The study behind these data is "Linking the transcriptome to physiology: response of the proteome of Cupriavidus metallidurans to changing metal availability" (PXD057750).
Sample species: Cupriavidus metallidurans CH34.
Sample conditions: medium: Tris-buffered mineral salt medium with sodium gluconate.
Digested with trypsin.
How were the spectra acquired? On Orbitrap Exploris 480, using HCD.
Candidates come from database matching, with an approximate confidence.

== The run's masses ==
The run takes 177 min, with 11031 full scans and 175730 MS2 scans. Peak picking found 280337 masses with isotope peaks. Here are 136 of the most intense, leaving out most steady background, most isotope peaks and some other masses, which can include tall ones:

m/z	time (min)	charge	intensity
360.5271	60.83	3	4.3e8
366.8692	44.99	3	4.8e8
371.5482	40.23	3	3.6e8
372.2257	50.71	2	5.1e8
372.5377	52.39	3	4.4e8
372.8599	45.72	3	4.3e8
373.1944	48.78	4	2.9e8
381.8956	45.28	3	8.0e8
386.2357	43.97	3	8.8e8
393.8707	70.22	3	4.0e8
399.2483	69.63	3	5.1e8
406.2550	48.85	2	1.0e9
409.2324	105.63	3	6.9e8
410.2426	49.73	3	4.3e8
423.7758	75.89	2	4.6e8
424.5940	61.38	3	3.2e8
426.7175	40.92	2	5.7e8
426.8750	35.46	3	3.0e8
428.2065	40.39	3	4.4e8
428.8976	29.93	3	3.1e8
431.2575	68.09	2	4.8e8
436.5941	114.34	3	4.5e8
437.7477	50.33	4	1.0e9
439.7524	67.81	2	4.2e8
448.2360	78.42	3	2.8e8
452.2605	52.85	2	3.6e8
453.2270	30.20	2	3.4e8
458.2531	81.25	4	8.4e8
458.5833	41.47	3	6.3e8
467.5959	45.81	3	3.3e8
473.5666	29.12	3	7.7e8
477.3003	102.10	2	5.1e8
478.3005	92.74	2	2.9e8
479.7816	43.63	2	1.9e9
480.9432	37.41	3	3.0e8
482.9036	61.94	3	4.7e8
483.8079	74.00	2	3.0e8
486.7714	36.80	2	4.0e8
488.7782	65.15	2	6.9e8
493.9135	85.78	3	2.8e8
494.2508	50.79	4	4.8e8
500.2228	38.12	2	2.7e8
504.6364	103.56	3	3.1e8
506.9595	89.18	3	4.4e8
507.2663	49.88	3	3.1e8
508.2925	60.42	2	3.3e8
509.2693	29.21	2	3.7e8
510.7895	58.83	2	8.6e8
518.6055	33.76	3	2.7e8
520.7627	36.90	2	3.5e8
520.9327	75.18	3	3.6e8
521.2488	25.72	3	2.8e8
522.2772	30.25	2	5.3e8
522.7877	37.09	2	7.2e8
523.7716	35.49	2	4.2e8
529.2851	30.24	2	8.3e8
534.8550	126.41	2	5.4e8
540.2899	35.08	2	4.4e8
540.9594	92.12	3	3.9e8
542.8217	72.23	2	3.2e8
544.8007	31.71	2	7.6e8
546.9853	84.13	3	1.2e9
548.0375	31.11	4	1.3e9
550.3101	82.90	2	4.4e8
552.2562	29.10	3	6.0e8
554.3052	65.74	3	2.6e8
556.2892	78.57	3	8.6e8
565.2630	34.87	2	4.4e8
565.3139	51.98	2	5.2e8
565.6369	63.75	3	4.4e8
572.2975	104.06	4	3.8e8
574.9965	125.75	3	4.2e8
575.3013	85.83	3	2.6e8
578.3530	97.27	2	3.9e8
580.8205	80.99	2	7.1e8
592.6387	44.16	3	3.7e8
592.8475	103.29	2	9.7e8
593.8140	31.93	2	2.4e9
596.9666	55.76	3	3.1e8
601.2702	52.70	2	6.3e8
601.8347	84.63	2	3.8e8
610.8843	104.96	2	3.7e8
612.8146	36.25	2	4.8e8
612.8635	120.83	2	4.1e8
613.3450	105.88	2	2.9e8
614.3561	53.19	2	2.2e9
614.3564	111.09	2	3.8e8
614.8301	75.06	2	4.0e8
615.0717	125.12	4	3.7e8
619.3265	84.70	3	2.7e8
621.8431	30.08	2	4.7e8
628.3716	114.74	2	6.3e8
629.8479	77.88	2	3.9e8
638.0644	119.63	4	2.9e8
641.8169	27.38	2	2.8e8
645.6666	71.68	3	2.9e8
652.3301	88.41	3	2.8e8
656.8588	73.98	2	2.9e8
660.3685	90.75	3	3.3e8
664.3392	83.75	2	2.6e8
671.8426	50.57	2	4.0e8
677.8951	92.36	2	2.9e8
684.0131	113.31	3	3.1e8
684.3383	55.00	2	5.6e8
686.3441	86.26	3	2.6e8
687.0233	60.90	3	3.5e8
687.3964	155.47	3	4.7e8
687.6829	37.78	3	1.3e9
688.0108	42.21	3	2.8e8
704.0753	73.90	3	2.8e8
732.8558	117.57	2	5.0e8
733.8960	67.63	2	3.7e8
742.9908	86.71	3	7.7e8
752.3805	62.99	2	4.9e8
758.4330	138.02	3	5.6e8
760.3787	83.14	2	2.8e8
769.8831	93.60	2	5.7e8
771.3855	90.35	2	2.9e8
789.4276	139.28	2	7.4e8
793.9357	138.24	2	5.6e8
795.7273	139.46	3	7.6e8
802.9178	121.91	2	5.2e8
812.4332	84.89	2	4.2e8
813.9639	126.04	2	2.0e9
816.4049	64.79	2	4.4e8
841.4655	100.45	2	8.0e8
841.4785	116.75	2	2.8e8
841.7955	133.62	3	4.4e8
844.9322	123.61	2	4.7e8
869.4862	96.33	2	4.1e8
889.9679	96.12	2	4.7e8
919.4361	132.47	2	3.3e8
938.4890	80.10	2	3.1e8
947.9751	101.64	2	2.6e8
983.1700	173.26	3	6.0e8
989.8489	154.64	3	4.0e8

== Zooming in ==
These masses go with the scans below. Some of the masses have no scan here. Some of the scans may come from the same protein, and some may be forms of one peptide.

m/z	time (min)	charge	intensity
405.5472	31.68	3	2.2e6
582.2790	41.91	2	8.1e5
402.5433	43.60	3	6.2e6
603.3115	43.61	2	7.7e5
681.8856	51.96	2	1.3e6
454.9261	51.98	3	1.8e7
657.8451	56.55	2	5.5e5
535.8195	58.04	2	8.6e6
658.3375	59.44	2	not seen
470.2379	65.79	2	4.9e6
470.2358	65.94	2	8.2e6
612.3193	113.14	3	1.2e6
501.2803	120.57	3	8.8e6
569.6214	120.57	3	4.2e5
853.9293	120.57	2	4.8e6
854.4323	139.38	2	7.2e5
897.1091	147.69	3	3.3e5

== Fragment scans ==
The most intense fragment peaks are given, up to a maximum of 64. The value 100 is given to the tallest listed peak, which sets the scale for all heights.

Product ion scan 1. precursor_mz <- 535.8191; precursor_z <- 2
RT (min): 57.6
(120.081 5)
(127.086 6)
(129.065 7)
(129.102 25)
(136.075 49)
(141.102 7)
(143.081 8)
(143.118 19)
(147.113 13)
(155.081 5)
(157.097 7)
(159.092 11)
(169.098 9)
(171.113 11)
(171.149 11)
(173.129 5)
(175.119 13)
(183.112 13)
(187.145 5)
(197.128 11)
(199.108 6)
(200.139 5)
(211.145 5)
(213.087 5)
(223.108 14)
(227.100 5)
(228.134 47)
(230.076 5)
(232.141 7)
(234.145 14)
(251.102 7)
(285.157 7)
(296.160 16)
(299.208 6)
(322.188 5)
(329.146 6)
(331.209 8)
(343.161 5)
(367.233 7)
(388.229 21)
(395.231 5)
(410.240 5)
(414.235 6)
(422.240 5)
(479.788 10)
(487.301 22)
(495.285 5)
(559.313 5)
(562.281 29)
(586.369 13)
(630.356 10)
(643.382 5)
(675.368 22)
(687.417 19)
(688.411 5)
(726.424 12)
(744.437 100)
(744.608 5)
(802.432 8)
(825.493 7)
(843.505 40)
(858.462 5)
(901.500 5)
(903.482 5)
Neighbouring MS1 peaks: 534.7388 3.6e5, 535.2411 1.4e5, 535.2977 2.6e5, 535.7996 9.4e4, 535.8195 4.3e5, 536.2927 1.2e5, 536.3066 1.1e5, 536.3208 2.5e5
Peak annotations: 175.119 y1+, 232.141 y2+, 331.209 y3+, 388.229 y4+, 487.301 y5+, 586.369 y6+, 687.417 y7+, 744.437 y8+, 843.505 y9+, 129.065 b2+, 228.134 b3+, 726.424 y8-H2O+, 825.493 y9-H2O+, 200.139 a3+, 129.102 internal GV-CO, 157.097 internal GV
Best hit: AGVVGTVVGVGR
Assignment confidence: 0.99
Alternatives: none

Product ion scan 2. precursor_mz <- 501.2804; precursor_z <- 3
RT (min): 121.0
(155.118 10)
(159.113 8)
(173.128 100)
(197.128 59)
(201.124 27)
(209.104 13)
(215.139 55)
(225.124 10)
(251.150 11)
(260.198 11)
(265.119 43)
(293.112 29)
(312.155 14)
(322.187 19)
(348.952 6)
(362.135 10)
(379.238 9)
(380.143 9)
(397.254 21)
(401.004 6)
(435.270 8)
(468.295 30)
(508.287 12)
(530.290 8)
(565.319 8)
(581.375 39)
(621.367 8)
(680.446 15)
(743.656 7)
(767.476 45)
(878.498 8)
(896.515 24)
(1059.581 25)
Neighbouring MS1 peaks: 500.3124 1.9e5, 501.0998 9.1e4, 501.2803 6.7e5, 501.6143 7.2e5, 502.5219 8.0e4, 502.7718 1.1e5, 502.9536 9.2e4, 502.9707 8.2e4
Peak annotations: 260.198 y2+, 397.254 y3+, 468.295 y4+, 581.375 y5+, 680.446 y6+, 767.476 y7+, 896.515 y8+, 1059.581 y9+, 530.290 y9++, 878.498 y8-H2O+, 225.124 b2-H2O+, 312.155 b3-H2O+, 215.139 a2+, 173.128 internal IS-CO, 201.124 internal IS, 209.104 internal AH, 251.150 internal HL, 265.119 internal YE-CO, 293.112 internal YE, 322.187 internal LAH, 362.135 internal YES-H2O, 380.143 internal YES, 435.270 internal LAHL
Best hit: EISIYESVLAHLK
Assignment confidence: 0.99
Alternatives: none

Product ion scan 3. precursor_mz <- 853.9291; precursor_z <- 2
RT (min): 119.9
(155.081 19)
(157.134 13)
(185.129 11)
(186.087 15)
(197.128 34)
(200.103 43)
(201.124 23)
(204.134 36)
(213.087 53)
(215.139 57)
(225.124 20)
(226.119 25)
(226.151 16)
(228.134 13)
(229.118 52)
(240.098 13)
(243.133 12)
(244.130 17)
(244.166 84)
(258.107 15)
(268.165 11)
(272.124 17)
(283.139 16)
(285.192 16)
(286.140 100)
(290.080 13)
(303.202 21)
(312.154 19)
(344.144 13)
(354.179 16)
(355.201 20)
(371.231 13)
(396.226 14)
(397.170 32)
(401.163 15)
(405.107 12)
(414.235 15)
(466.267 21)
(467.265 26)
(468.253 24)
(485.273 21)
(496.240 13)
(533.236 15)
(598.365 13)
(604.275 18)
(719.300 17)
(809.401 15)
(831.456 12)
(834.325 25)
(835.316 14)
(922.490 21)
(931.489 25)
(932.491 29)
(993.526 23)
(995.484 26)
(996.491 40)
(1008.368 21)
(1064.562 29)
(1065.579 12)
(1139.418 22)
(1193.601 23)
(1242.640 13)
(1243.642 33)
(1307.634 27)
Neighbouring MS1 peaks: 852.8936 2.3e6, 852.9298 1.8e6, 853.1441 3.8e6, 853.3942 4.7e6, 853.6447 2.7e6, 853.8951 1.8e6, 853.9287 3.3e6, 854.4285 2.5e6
Peak annotations: 204.134 y2+, 303.202 y3+, 466.267 y4+, 809.401 y7+, 922.490 y8+, 993.526 y9+, 1064.562 y10+, 1193.601 y11+, 243.133 b2+, 285.192 y3-H2O+, 225.124 b2-H2O+, 397.170 b4-H2O+, 496.240 b5-H2O+, 215.139 a2+, 272.124 internal N[+0.9840]GV, 286.140 internal LN[+0.9840]G, 344.144 internal LDD, 401.163 internal N[+0.9840]GVE
Best hit: ELN[+0.9840]GVEAALDDLYVGK
Assignment confidence: 0.90
Alternatives: none

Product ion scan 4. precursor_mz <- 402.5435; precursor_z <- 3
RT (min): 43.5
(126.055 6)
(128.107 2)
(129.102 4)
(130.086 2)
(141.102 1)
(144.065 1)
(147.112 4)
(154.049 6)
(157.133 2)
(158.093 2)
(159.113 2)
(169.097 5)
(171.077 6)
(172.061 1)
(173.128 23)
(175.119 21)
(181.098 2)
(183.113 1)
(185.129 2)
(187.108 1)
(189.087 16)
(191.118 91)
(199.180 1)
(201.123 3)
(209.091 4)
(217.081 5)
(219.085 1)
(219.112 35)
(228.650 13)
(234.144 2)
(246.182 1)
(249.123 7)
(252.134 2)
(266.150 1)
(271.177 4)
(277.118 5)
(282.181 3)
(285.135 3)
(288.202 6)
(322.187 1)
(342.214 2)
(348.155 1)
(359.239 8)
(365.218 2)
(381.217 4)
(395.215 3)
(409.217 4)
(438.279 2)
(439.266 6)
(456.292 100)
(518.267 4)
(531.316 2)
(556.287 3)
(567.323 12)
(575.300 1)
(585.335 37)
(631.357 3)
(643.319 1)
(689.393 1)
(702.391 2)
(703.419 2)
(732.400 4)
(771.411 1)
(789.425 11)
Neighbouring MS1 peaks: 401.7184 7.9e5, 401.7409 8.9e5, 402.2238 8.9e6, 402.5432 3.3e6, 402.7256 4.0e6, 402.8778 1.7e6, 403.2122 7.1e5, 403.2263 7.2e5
Peak annotations: 147.112 y1+, 234.144 y2+, 381.217 y3+, 518.267 y4+, 631.357 y5+, 702.391 y6+, 789.425 y7+, 395.215 y7++, 217.081 b2+, 129.102 y1-H2O+, 130.086 y1-NH3+, 771.411 y7-H2O+, 189.087 a2+
Best hit: SETVSALHFSK
Assignment confidence: 0.90
Alternatives: none

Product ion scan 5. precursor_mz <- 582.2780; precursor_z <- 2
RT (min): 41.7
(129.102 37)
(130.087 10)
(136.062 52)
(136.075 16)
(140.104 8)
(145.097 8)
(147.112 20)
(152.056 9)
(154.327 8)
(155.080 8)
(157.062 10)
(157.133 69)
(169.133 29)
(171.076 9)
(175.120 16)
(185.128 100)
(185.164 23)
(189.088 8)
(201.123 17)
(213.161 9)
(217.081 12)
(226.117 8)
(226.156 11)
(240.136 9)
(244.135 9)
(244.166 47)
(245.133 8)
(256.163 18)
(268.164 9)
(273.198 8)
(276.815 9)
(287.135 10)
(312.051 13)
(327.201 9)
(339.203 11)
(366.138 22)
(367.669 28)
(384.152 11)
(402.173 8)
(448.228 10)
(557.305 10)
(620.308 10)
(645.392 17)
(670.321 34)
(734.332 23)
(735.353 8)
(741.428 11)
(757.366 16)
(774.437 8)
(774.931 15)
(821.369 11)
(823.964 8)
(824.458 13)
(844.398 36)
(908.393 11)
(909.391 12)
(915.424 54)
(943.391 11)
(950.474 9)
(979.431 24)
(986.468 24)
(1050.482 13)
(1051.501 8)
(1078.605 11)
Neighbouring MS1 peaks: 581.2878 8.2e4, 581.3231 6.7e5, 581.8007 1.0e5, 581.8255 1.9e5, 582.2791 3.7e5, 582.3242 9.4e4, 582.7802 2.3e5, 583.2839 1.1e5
Peak annotations: 175.120 y1+, 734.332 y5+, 367.669 y5++, 821.369 y6+, 908.393 y7+, 979.431 y8+, 185.128 b2+, 256.163 b3+, 757.366 y6-CH4SO+, 844.398 y7-CH4SO+, 986.468 y9-CH4SO+, 157.133 a2+, 909.391 y7+ isotope
Best hit: IAASSPEM[+15.9949]WR
Assignment confidence: 0.99
Alternatives: none

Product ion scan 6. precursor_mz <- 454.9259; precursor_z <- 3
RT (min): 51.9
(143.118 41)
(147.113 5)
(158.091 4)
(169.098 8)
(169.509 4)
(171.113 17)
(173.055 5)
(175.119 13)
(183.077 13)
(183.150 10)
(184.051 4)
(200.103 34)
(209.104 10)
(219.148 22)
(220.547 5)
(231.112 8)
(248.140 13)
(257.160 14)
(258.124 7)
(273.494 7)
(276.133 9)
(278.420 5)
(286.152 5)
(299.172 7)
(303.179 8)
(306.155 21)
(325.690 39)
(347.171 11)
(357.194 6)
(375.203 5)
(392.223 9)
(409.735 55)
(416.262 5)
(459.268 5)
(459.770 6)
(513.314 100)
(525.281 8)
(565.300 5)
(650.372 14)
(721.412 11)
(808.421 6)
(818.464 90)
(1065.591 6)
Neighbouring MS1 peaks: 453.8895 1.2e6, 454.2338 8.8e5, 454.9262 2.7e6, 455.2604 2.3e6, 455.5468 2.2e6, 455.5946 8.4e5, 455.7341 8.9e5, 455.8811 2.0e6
Peak annotations: 175.119 y1+, 303.179 y3+, 416.262 y4+, 513.314 y5+, 257.160 y5++, 650.372 y6+, 325.690 y6++, 721.412 y7+, 818.464 y8+, 409.735 y8++, 459.268 y9++, 171.113 b2+, 299.172 b3+, 158.091 y1-NH3+, 286.152 y3-NH3+, 143.118 a2+, 169.098 internal PA, 200.103 internal AQ, 209.104 internal AH, 248.140 internal QF-CO, 276.133 internal QF, 306.155 internal PAH, 347.171 internal AQF, 375.203 internal QFV, 459.770 y9++ isotope
Best hit: VAQFVPAHPIAGR
Assignment confidence: 0.99
Alternatives: none

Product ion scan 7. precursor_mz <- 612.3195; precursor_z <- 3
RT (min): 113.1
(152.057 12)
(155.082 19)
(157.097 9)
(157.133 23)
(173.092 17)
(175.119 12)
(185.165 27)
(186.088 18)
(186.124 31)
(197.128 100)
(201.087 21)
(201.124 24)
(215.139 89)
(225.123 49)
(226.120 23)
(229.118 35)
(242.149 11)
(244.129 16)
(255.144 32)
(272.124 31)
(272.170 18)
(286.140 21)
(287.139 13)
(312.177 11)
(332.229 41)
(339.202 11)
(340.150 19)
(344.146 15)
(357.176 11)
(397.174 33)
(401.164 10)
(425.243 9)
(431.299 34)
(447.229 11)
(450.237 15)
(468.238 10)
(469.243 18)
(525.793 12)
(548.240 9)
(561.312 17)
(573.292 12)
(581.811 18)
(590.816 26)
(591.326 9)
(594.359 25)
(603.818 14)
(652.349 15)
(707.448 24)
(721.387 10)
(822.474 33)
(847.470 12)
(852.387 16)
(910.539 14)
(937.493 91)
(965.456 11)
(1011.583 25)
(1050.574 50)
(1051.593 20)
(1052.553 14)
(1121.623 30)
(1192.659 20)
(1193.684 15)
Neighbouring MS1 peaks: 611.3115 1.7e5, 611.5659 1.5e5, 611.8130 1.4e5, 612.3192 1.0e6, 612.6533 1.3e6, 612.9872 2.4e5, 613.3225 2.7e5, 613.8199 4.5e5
Relative to scan 3, this peptide measures about 128.09 Da heavier. Shifted by that mass: that scan's y2+ to 332.229 (y3+ here), y3+ to 431.299 (y4+ here), y4+ to 594.359 (y5+ here), y7+ to 937.493 (y8+ here), y8+ to 1050.574 (y9+ here).
Peak annotations: 332.229 y3+, 431.299 y4+, 594.359 y5+, 707.448 y6+, 822.474 y7+, 937.493 y8+, 1050.574 y9+, 525.793 y9++, 1121.623 y10+, 561.312 y10++, 1192.659 y11+, 652.349 y12-H2O++, 225.123 b2-H2O+, 340.150 b3-H2O+, 397.174 b4-H2O+, 215.139 a2+, 157.097 internal GV, 173.092 internal EA-CO, 186.124 internal GK, 201.087 internal EA, 201.124 internal LN[+0.9840]-CO, 229.118 internal LN[+0.9840], 272.124 internal N[+0.9840]GV, 286.140 internal LN[+0.9840]G, 344.146 internal LDD, 357.176 internal GVEA, 401.164 internal N[+0.9840]GVE
Best hit: ELN[+0.9840]GVEAALDDLYVGKK
Assignment confidence: 0.90
Alternatives: none

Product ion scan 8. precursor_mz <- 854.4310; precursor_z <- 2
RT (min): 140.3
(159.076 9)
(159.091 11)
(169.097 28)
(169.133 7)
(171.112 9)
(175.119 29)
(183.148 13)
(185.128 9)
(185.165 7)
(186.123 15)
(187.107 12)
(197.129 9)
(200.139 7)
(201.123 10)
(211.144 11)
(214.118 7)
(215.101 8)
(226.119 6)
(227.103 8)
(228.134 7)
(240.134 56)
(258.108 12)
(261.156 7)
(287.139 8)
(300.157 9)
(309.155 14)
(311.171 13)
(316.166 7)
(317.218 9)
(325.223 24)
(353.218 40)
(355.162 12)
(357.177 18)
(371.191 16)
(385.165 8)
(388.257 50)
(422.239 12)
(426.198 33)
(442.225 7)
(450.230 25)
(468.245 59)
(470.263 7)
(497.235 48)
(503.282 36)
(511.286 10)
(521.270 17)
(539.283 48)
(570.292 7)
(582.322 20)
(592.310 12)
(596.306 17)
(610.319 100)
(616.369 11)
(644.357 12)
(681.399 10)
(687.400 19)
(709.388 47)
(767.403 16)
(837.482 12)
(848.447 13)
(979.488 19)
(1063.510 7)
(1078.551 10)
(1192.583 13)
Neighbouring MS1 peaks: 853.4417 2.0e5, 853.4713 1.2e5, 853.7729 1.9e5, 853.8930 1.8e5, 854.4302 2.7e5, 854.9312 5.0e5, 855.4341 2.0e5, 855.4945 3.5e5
Peak annotations: 175.119 y1+, 644.357 y5+, 848.447 y7+, 979.488 y8+, 1078.551 y9+, 1192.583 y10+, 215.101 b2+, 385.165 b4-H2O+, 187.107 a2+, 159.091 imm(W)
Best hit: DVSTLNVMGFPVWSR
Assignment confidence: 0.85
Alternatives: none

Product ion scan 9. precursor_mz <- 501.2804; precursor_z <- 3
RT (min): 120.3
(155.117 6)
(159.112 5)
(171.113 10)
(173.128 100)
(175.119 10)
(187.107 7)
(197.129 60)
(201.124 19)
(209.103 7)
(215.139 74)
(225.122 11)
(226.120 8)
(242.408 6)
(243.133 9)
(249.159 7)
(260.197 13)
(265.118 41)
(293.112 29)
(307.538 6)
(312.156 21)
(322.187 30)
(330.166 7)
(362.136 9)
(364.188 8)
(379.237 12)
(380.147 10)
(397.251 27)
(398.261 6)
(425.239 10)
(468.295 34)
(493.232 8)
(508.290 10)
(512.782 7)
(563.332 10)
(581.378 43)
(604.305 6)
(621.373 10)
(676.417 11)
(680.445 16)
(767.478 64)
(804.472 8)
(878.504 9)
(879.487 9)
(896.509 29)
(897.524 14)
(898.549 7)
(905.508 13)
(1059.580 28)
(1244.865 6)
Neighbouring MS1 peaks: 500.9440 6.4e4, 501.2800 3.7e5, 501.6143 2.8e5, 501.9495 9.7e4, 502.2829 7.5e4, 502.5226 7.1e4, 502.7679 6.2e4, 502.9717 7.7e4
Same precursor as scan 2. Recurring here: scan 2's y2+, y3+, y4+, y5+, y6+, y7+, y8+ and y9+.
Peak annotations: 260.197 y2+, 397.251 y3+, 468.295 y4+, 581.378 y5+, 680.445 y6+, 767.478 y7+, 896.509 y8+, 1059.580 y9+, 243.133 b2+, 330.166 b3+, 878.504 y8-H2O+, 879.487 y8-NH3+, 225.122 b2-H2O+, 312.156 b3-H2O+, 425.239 b4-H2O+, 215.139 a2+, 159.112 internal SV-CO, 173.128 internal IS-CO, 187.107 internal SV, 201.124 internal IS, 209.103 internal AH, 265.118 internal YE-CO, 293.112 internal YE, 322.187 internal LAH, 362.136 internal YES-H2O, 364.188 internal SIY, 380.147 internal YES, 493.232 internal SIYE
Best hit: EISIYESVLAHLK
Assignment confidence: 0.99
Alternatives: none

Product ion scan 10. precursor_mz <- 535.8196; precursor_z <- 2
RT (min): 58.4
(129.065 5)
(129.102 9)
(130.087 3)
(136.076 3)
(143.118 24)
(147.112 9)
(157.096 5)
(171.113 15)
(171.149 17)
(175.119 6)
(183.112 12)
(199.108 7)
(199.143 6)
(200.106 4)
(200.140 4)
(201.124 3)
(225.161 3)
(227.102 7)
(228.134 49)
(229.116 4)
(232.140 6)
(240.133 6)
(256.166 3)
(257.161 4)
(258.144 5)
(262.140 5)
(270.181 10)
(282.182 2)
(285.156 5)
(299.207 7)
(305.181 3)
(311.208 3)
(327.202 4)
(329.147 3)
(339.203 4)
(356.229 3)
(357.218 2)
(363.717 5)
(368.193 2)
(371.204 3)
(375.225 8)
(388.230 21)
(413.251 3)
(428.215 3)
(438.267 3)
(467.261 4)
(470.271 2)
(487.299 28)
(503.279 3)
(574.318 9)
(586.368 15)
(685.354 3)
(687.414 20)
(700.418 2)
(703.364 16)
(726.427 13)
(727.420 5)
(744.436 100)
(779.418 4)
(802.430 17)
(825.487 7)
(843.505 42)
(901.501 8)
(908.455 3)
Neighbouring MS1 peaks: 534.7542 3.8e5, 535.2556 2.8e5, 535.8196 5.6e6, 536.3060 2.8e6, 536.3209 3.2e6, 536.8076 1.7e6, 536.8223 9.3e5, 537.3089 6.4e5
Same precursor as scan 1. The peaks in common include that scan's y1+, y2+, y4+, y5+, y6+, y7+, y8+ and y9+.
Peak annotations: 175.119 y1+, 232.140 y2+, 388.230 y4+, 487.299 y5+, 586.368 y6+, 687.414 y7+, 744.436 y8+, 843.505 y9+, 129.065 b2+, 228.134 b3+, 327.202 b4+, 371.204 y4-NH3+, 470.271 y5-NH3+, 726.427 y8-H2O+, 363.717 y8-H2O++, 825.487 y9-H2O+, 413.251 y9-H2O++, 467.261 b6-H2O+, 200.140 a3+, 299.207 a4+, 129.102 internal GV-CO, 157.096 internal GV, 171.149 internal VV-CO, 183.112 internal TV-H2O, 199.143 internal VV, 201.124 internal TV, 240.133 internal VGT-H2O, 256.166 internal GVV, 258.144 internal VGT
Best hit: AGVVGTVVGVGR
Assignment confidence: 0.99
Alternatives: none
Probable second peptide in the scan: GLVVEAQLDK [z=2] - 147.112 y1+, 171.113 b2+, 262.140 y2+, 270.181 b3+, 375.225 y3+, 503.279 y4+, 574.318 y5+, 703.364 y6+, 802.430 y7+, 901.501 y8+

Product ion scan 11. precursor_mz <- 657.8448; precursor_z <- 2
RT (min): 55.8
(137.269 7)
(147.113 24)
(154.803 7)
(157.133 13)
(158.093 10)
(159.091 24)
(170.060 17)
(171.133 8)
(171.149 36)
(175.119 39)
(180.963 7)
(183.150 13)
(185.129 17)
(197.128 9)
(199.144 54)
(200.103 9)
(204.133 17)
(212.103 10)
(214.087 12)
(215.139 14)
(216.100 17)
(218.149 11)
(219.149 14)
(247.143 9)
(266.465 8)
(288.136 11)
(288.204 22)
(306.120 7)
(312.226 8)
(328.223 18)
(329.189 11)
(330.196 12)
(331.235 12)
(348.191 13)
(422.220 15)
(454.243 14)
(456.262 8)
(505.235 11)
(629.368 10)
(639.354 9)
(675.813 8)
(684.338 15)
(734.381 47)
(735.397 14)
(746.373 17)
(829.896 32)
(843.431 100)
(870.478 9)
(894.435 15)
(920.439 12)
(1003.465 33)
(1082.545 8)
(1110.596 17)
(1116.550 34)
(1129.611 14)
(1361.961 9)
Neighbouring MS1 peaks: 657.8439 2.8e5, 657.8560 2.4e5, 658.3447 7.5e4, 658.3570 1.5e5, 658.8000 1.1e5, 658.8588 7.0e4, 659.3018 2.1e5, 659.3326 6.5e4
Peak annotations: 175.119 y1+, 505.235 y4+, 746.373 y6+, 843.431 y7+, 422.220 y7++, 1003.465 y8+, 1116.550 y9+, 199.144 b2+, 312.226 b3+, 158.093 y1-NH3+, 454.243 b4-H2O+, 171.149 a2+
Best hit: VVLC[+57.0215]PLQENSR
Assignment confidence: 0.99
Alternatives: none

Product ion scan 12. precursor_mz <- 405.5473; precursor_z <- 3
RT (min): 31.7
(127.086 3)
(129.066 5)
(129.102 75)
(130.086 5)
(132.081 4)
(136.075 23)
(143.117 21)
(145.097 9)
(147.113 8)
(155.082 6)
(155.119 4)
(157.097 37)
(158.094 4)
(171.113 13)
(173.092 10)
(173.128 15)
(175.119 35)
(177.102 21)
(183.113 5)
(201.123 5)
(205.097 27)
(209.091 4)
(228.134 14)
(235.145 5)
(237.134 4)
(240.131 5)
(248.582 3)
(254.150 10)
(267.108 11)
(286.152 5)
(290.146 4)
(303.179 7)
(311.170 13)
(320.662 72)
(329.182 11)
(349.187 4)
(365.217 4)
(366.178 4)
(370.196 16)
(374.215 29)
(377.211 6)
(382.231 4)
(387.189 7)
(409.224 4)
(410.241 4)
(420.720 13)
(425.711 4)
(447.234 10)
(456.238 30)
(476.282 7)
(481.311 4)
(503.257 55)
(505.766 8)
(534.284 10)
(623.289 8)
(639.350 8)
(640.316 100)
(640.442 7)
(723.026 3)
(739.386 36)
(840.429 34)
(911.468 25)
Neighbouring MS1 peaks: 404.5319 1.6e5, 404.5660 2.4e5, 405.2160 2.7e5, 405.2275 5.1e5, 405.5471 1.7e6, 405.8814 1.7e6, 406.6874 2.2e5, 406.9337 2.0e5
Peak annotations: 175.119 y1+, 303.179 y2+, 374.215 y3+, 503.257 y4+, 640.316 y5+, 320.662 y5++, 739.386 y6+, 370.196 y6++, 840.429 y7+, 420.720 y7++, 911.468 y8+, 456.238 y8++, 534.284 y10++, 205.097 b2+, 158.094 y1-NH3+, 623.289 y5-NH3+, 447.234 y8-H2O++, 286.152 b3-H2O+, 177.102 a2+, 129.102 internal GV-CO, 143.117 internal VA-CO, 145.097 internal AT-CO, 155.082 internal AT-H2O, 157.097 internal GV, 171.113 internal VA, 173.092 internal AT, 173.128 internal TV-CO, 183.113 internal TV-H2O, 201.123 internal TV, 228.134 internal GVA, 237.134 internal VH, 267.108 internal HE, 329.182 internal GVAT, 366.178 internal VHE
Best hit: FGVATVHEAQR
Assignment confidence: 0.99
Alternatives: none

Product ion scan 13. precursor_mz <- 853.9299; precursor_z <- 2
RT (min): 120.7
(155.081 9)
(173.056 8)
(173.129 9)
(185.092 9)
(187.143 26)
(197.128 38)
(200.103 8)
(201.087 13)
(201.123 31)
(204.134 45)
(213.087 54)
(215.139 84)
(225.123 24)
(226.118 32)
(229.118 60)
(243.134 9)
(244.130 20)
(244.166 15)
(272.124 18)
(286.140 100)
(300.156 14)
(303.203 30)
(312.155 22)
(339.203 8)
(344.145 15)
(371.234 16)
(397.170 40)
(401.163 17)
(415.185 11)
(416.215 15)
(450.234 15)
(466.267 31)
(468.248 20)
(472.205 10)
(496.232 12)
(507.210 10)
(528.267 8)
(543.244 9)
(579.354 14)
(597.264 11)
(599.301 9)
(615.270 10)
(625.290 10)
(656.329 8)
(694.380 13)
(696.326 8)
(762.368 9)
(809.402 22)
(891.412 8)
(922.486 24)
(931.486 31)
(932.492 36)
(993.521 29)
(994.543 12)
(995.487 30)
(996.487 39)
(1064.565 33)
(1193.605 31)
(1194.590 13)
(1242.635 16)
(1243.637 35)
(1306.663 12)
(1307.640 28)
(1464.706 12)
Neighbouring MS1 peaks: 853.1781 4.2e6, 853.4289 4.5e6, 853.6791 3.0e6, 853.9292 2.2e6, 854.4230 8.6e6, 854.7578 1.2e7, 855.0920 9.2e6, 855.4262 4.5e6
Same precursor as scan 3. Shared peaks include that scan's y2+, y3+, y4+, y7+, y8+, y9+, y10+ and y11+.
Peak annotations: 204.134 y2+, 303.203 y3+, 466.267 y4+, 579.354 y5+, 694.380 y6+, 809.402 y7+, 922.486 y8+, 993.521 y9+, 1064.565 y10+, 1193.605 y11+, 1464.706 y14+, 243.134 b2+, 415.185 b4+, 225.123 b2-H2O+, 397.170 b4-H2O+, 496.232 b5-H2O+, 625.290 b6-H2O+, 696.326 b7-H2O+, 995.487 b10-H2O+, 215.139 a2+, 272.124 internal N[+0.9840]GV, 286.140 internal LN[+0.9840]G, 300.156 internal VEA, 344.145 internal LDD, 507.210 internal DDLY
Best hit: ELN[+0.9840]GVEAALDDLYVGK
Assignment confidence: 0.98
Alternatives: none

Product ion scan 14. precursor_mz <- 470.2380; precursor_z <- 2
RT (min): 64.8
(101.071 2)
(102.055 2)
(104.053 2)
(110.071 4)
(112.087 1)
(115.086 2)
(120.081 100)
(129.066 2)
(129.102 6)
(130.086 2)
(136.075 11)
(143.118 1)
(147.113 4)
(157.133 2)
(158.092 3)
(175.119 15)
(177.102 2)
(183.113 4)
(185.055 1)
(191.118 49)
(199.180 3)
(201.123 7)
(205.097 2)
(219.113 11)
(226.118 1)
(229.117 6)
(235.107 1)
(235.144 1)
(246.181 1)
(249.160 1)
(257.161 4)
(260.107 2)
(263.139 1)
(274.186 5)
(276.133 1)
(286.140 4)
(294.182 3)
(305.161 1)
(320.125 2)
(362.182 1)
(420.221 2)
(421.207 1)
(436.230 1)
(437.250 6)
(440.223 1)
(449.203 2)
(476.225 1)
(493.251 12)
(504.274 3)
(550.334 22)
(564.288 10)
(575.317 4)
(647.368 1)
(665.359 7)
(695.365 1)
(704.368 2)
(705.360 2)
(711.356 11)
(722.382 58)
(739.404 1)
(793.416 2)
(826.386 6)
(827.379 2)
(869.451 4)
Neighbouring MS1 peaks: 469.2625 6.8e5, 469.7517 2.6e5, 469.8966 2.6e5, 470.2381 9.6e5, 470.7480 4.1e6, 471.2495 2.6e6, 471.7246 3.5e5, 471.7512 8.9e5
Peak annotations: 175.119 y1+, 436.230 y4+, 493.251 y5+, 564.288 y6+, 711.356 y7+, 826.386 y8+, 229.117 b2+, 158.092 y1-NH3+, 305.161 y2-NH3+, 362.182 y3-NH3+, 476.225 y5-NH3+, 201.123 a2+, 276.133 internal FAG, 112.087 imm(R-NH3), 120.081 imm(F)
Best hit: LDFAGGGFR
Assignment confidence: 0.99
Alternatives: none

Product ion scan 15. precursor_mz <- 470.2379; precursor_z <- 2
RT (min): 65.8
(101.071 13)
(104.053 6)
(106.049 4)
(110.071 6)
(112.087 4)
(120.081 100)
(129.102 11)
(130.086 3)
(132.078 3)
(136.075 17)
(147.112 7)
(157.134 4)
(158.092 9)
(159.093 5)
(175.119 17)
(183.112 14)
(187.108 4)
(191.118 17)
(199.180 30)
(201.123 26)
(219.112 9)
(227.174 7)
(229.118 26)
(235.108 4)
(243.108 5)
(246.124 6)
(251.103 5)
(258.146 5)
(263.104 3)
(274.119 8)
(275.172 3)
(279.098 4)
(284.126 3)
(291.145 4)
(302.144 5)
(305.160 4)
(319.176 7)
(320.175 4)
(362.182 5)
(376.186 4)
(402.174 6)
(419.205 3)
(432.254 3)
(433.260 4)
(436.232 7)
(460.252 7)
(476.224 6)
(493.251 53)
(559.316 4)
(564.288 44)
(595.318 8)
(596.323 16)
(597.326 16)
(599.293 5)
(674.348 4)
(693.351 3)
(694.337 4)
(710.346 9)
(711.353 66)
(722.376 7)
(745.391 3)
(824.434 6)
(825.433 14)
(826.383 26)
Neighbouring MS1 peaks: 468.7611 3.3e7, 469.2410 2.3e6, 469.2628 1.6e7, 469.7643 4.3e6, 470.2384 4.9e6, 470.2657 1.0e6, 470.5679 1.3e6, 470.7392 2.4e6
The same precursor as scan 14. Recurring here: scan 14's b2+, y1+, y4+, y5+, y6+, y7+ and y8+.
Peak annotations: 175.119 y1+, 436.232 y4+, 493.251 y5+, 564.288 y6+, 711.353 y7+, 826.383 y8+, 229.118 b2+, 376.186 b3+, 158.092 y1-NH3+, 305.160 y2-NH3+, 362.182 y3-NH3+, 419.205 y4-NH3+, 476.224 y5-NH3+, 694.337 y7-NH3+, 201.123 a2+, 191.118 internal FA-CO, 219.112 internal FA, 235.108 internal DF-CO, 243.108 internal AGGG, 263.104 internal DF, 112.087 imm(R-NH3), 120.081 imm(F)
Best hit: LDFAGGGFR
Assignment confidence: 0.99
Alternatives: none

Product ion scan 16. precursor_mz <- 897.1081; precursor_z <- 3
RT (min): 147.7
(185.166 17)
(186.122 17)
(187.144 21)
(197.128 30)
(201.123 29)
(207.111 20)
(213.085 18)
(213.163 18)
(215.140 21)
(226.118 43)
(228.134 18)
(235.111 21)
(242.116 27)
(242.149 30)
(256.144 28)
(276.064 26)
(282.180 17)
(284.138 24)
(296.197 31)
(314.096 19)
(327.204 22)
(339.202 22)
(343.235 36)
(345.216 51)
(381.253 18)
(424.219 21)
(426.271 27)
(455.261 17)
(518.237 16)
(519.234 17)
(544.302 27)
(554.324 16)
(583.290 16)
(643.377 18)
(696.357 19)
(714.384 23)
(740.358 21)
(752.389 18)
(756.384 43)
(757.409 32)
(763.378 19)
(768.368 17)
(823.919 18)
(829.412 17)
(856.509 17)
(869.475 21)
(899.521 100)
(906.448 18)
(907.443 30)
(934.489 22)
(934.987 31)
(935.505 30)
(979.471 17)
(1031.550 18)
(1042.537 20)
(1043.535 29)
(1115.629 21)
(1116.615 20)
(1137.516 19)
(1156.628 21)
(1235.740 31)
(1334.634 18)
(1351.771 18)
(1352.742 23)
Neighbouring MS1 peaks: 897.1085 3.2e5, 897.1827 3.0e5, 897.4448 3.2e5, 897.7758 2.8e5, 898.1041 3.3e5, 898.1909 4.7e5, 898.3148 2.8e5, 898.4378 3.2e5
Peak annotations: nothing assigned
Best hit: not identified

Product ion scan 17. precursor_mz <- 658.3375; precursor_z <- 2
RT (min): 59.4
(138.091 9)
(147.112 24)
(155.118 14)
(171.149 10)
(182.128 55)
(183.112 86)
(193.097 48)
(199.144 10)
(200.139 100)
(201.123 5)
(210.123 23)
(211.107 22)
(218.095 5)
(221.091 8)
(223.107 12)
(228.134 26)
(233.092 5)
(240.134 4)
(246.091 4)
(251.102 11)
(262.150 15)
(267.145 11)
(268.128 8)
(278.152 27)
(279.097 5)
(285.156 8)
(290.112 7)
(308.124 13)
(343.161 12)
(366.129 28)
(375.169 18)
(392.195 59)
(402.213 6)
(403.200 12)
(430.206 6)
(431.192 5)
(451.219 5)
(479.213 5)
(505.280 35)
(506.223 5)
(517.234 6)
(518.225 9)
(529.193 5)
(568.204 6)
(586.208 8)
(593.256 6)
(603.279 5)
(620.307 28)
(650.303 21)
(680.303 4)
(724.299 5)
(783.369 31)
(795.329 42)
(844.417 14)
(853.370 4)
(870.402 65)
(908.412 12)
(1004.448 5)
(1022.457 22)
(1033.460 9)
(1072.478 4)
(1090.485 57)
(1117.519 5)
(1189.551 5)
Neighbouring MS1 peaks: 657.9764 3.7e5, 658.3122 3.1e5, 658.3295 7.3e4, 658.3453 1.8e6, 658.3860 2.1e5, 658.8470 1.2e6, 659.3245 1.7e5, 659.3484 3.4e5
Compared with scan 11, the neutral mass is about 0.99 Da heavier. Recurring here: scan 11's b2+. Shifted by that mass: that scan's y4+ to 506.223, y7+ to 844.417, y8+ to 1004.448, y9+ to 1117.519.
Peak annotations: 262.150 y2+, 506.223 y4+, 844.417 y7+, 1004.448 y8+, 1117.519 y9+, 199.144 b2+, 171.149 a2+
Best hit: VVLC[+57.0215]PLQEN[+0.9840]SR
Assignment confidence: 0.65
Alternatives: none

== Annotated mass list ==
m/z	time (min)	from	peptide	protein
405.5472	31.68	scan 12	FGVATVHEAQR	4-hydroxy-4-methyl-2-oxoglutarate aldolase (Q1LFK4)
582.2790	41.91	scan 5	IAASSPEM[+15.9949]WR	tyrA
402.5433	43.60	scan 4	SETVSALHFSK	tyrA
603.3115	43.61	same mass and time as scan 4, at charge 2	SETVSALHFSK	tyrA
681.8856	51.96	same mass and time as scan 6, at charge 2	VAQFVPAHPIAGR	tyrA
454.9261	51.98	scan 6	VAQFVPAHPIAGR	tyrA
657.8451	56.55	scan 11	VVLC[+57.0215]PLQENSR	tyrA
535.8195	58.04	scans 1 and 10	AGVVGTVVGVGR	tyrA
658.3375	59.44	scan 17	VVLC[+57.0215]PLQEN[+0.9840]SR (uncertain)	tyrA, if the peptide is right
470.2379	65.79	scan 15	LDFAGGGFR	tyrA
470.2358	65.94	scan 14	LDFAGGGFR	tyrA
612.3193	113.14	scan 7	ELN[+0.9840]GVEAALDDLYVGKK	tyrA
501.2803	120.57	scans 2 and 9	EISIYESVLAHLK	tyrA
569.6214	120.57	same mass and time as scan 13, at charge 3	ELN[+0.9840]GVEAALDDLYVGK	tyrA
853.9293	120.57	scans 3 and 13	ELN[+0.9840]GVEAALDDLYVGK	tyrA
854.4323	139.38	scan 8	DVSTLNVMGFPVWSR	4-hydroxy-4-methyl-2-oxoglutarate aldolase (Q1LFK4)
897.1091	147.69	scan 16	unknown	-

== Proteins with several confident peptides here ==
- Scans 1, 2, 3, 4, 5, 6, 7, 9, 10, 11, 13, 14 and 15: 9 peptides of prephenate dehydrogenase (tyrA, Q1LQH2). These scans cover residues 2-12, 32-43, 121-161, 218-226, 231-240 and 253-265 of its 302 residues. Scan 17 may belong here too.
- Scans 8 and 12: 2 peptides of 4-hydroxy-4-methyl-2-oxoglutarate aldolase (Rmet_4205, Q1LFK4). These scans cover residues 23-33 and 118-132 of its 237 residues.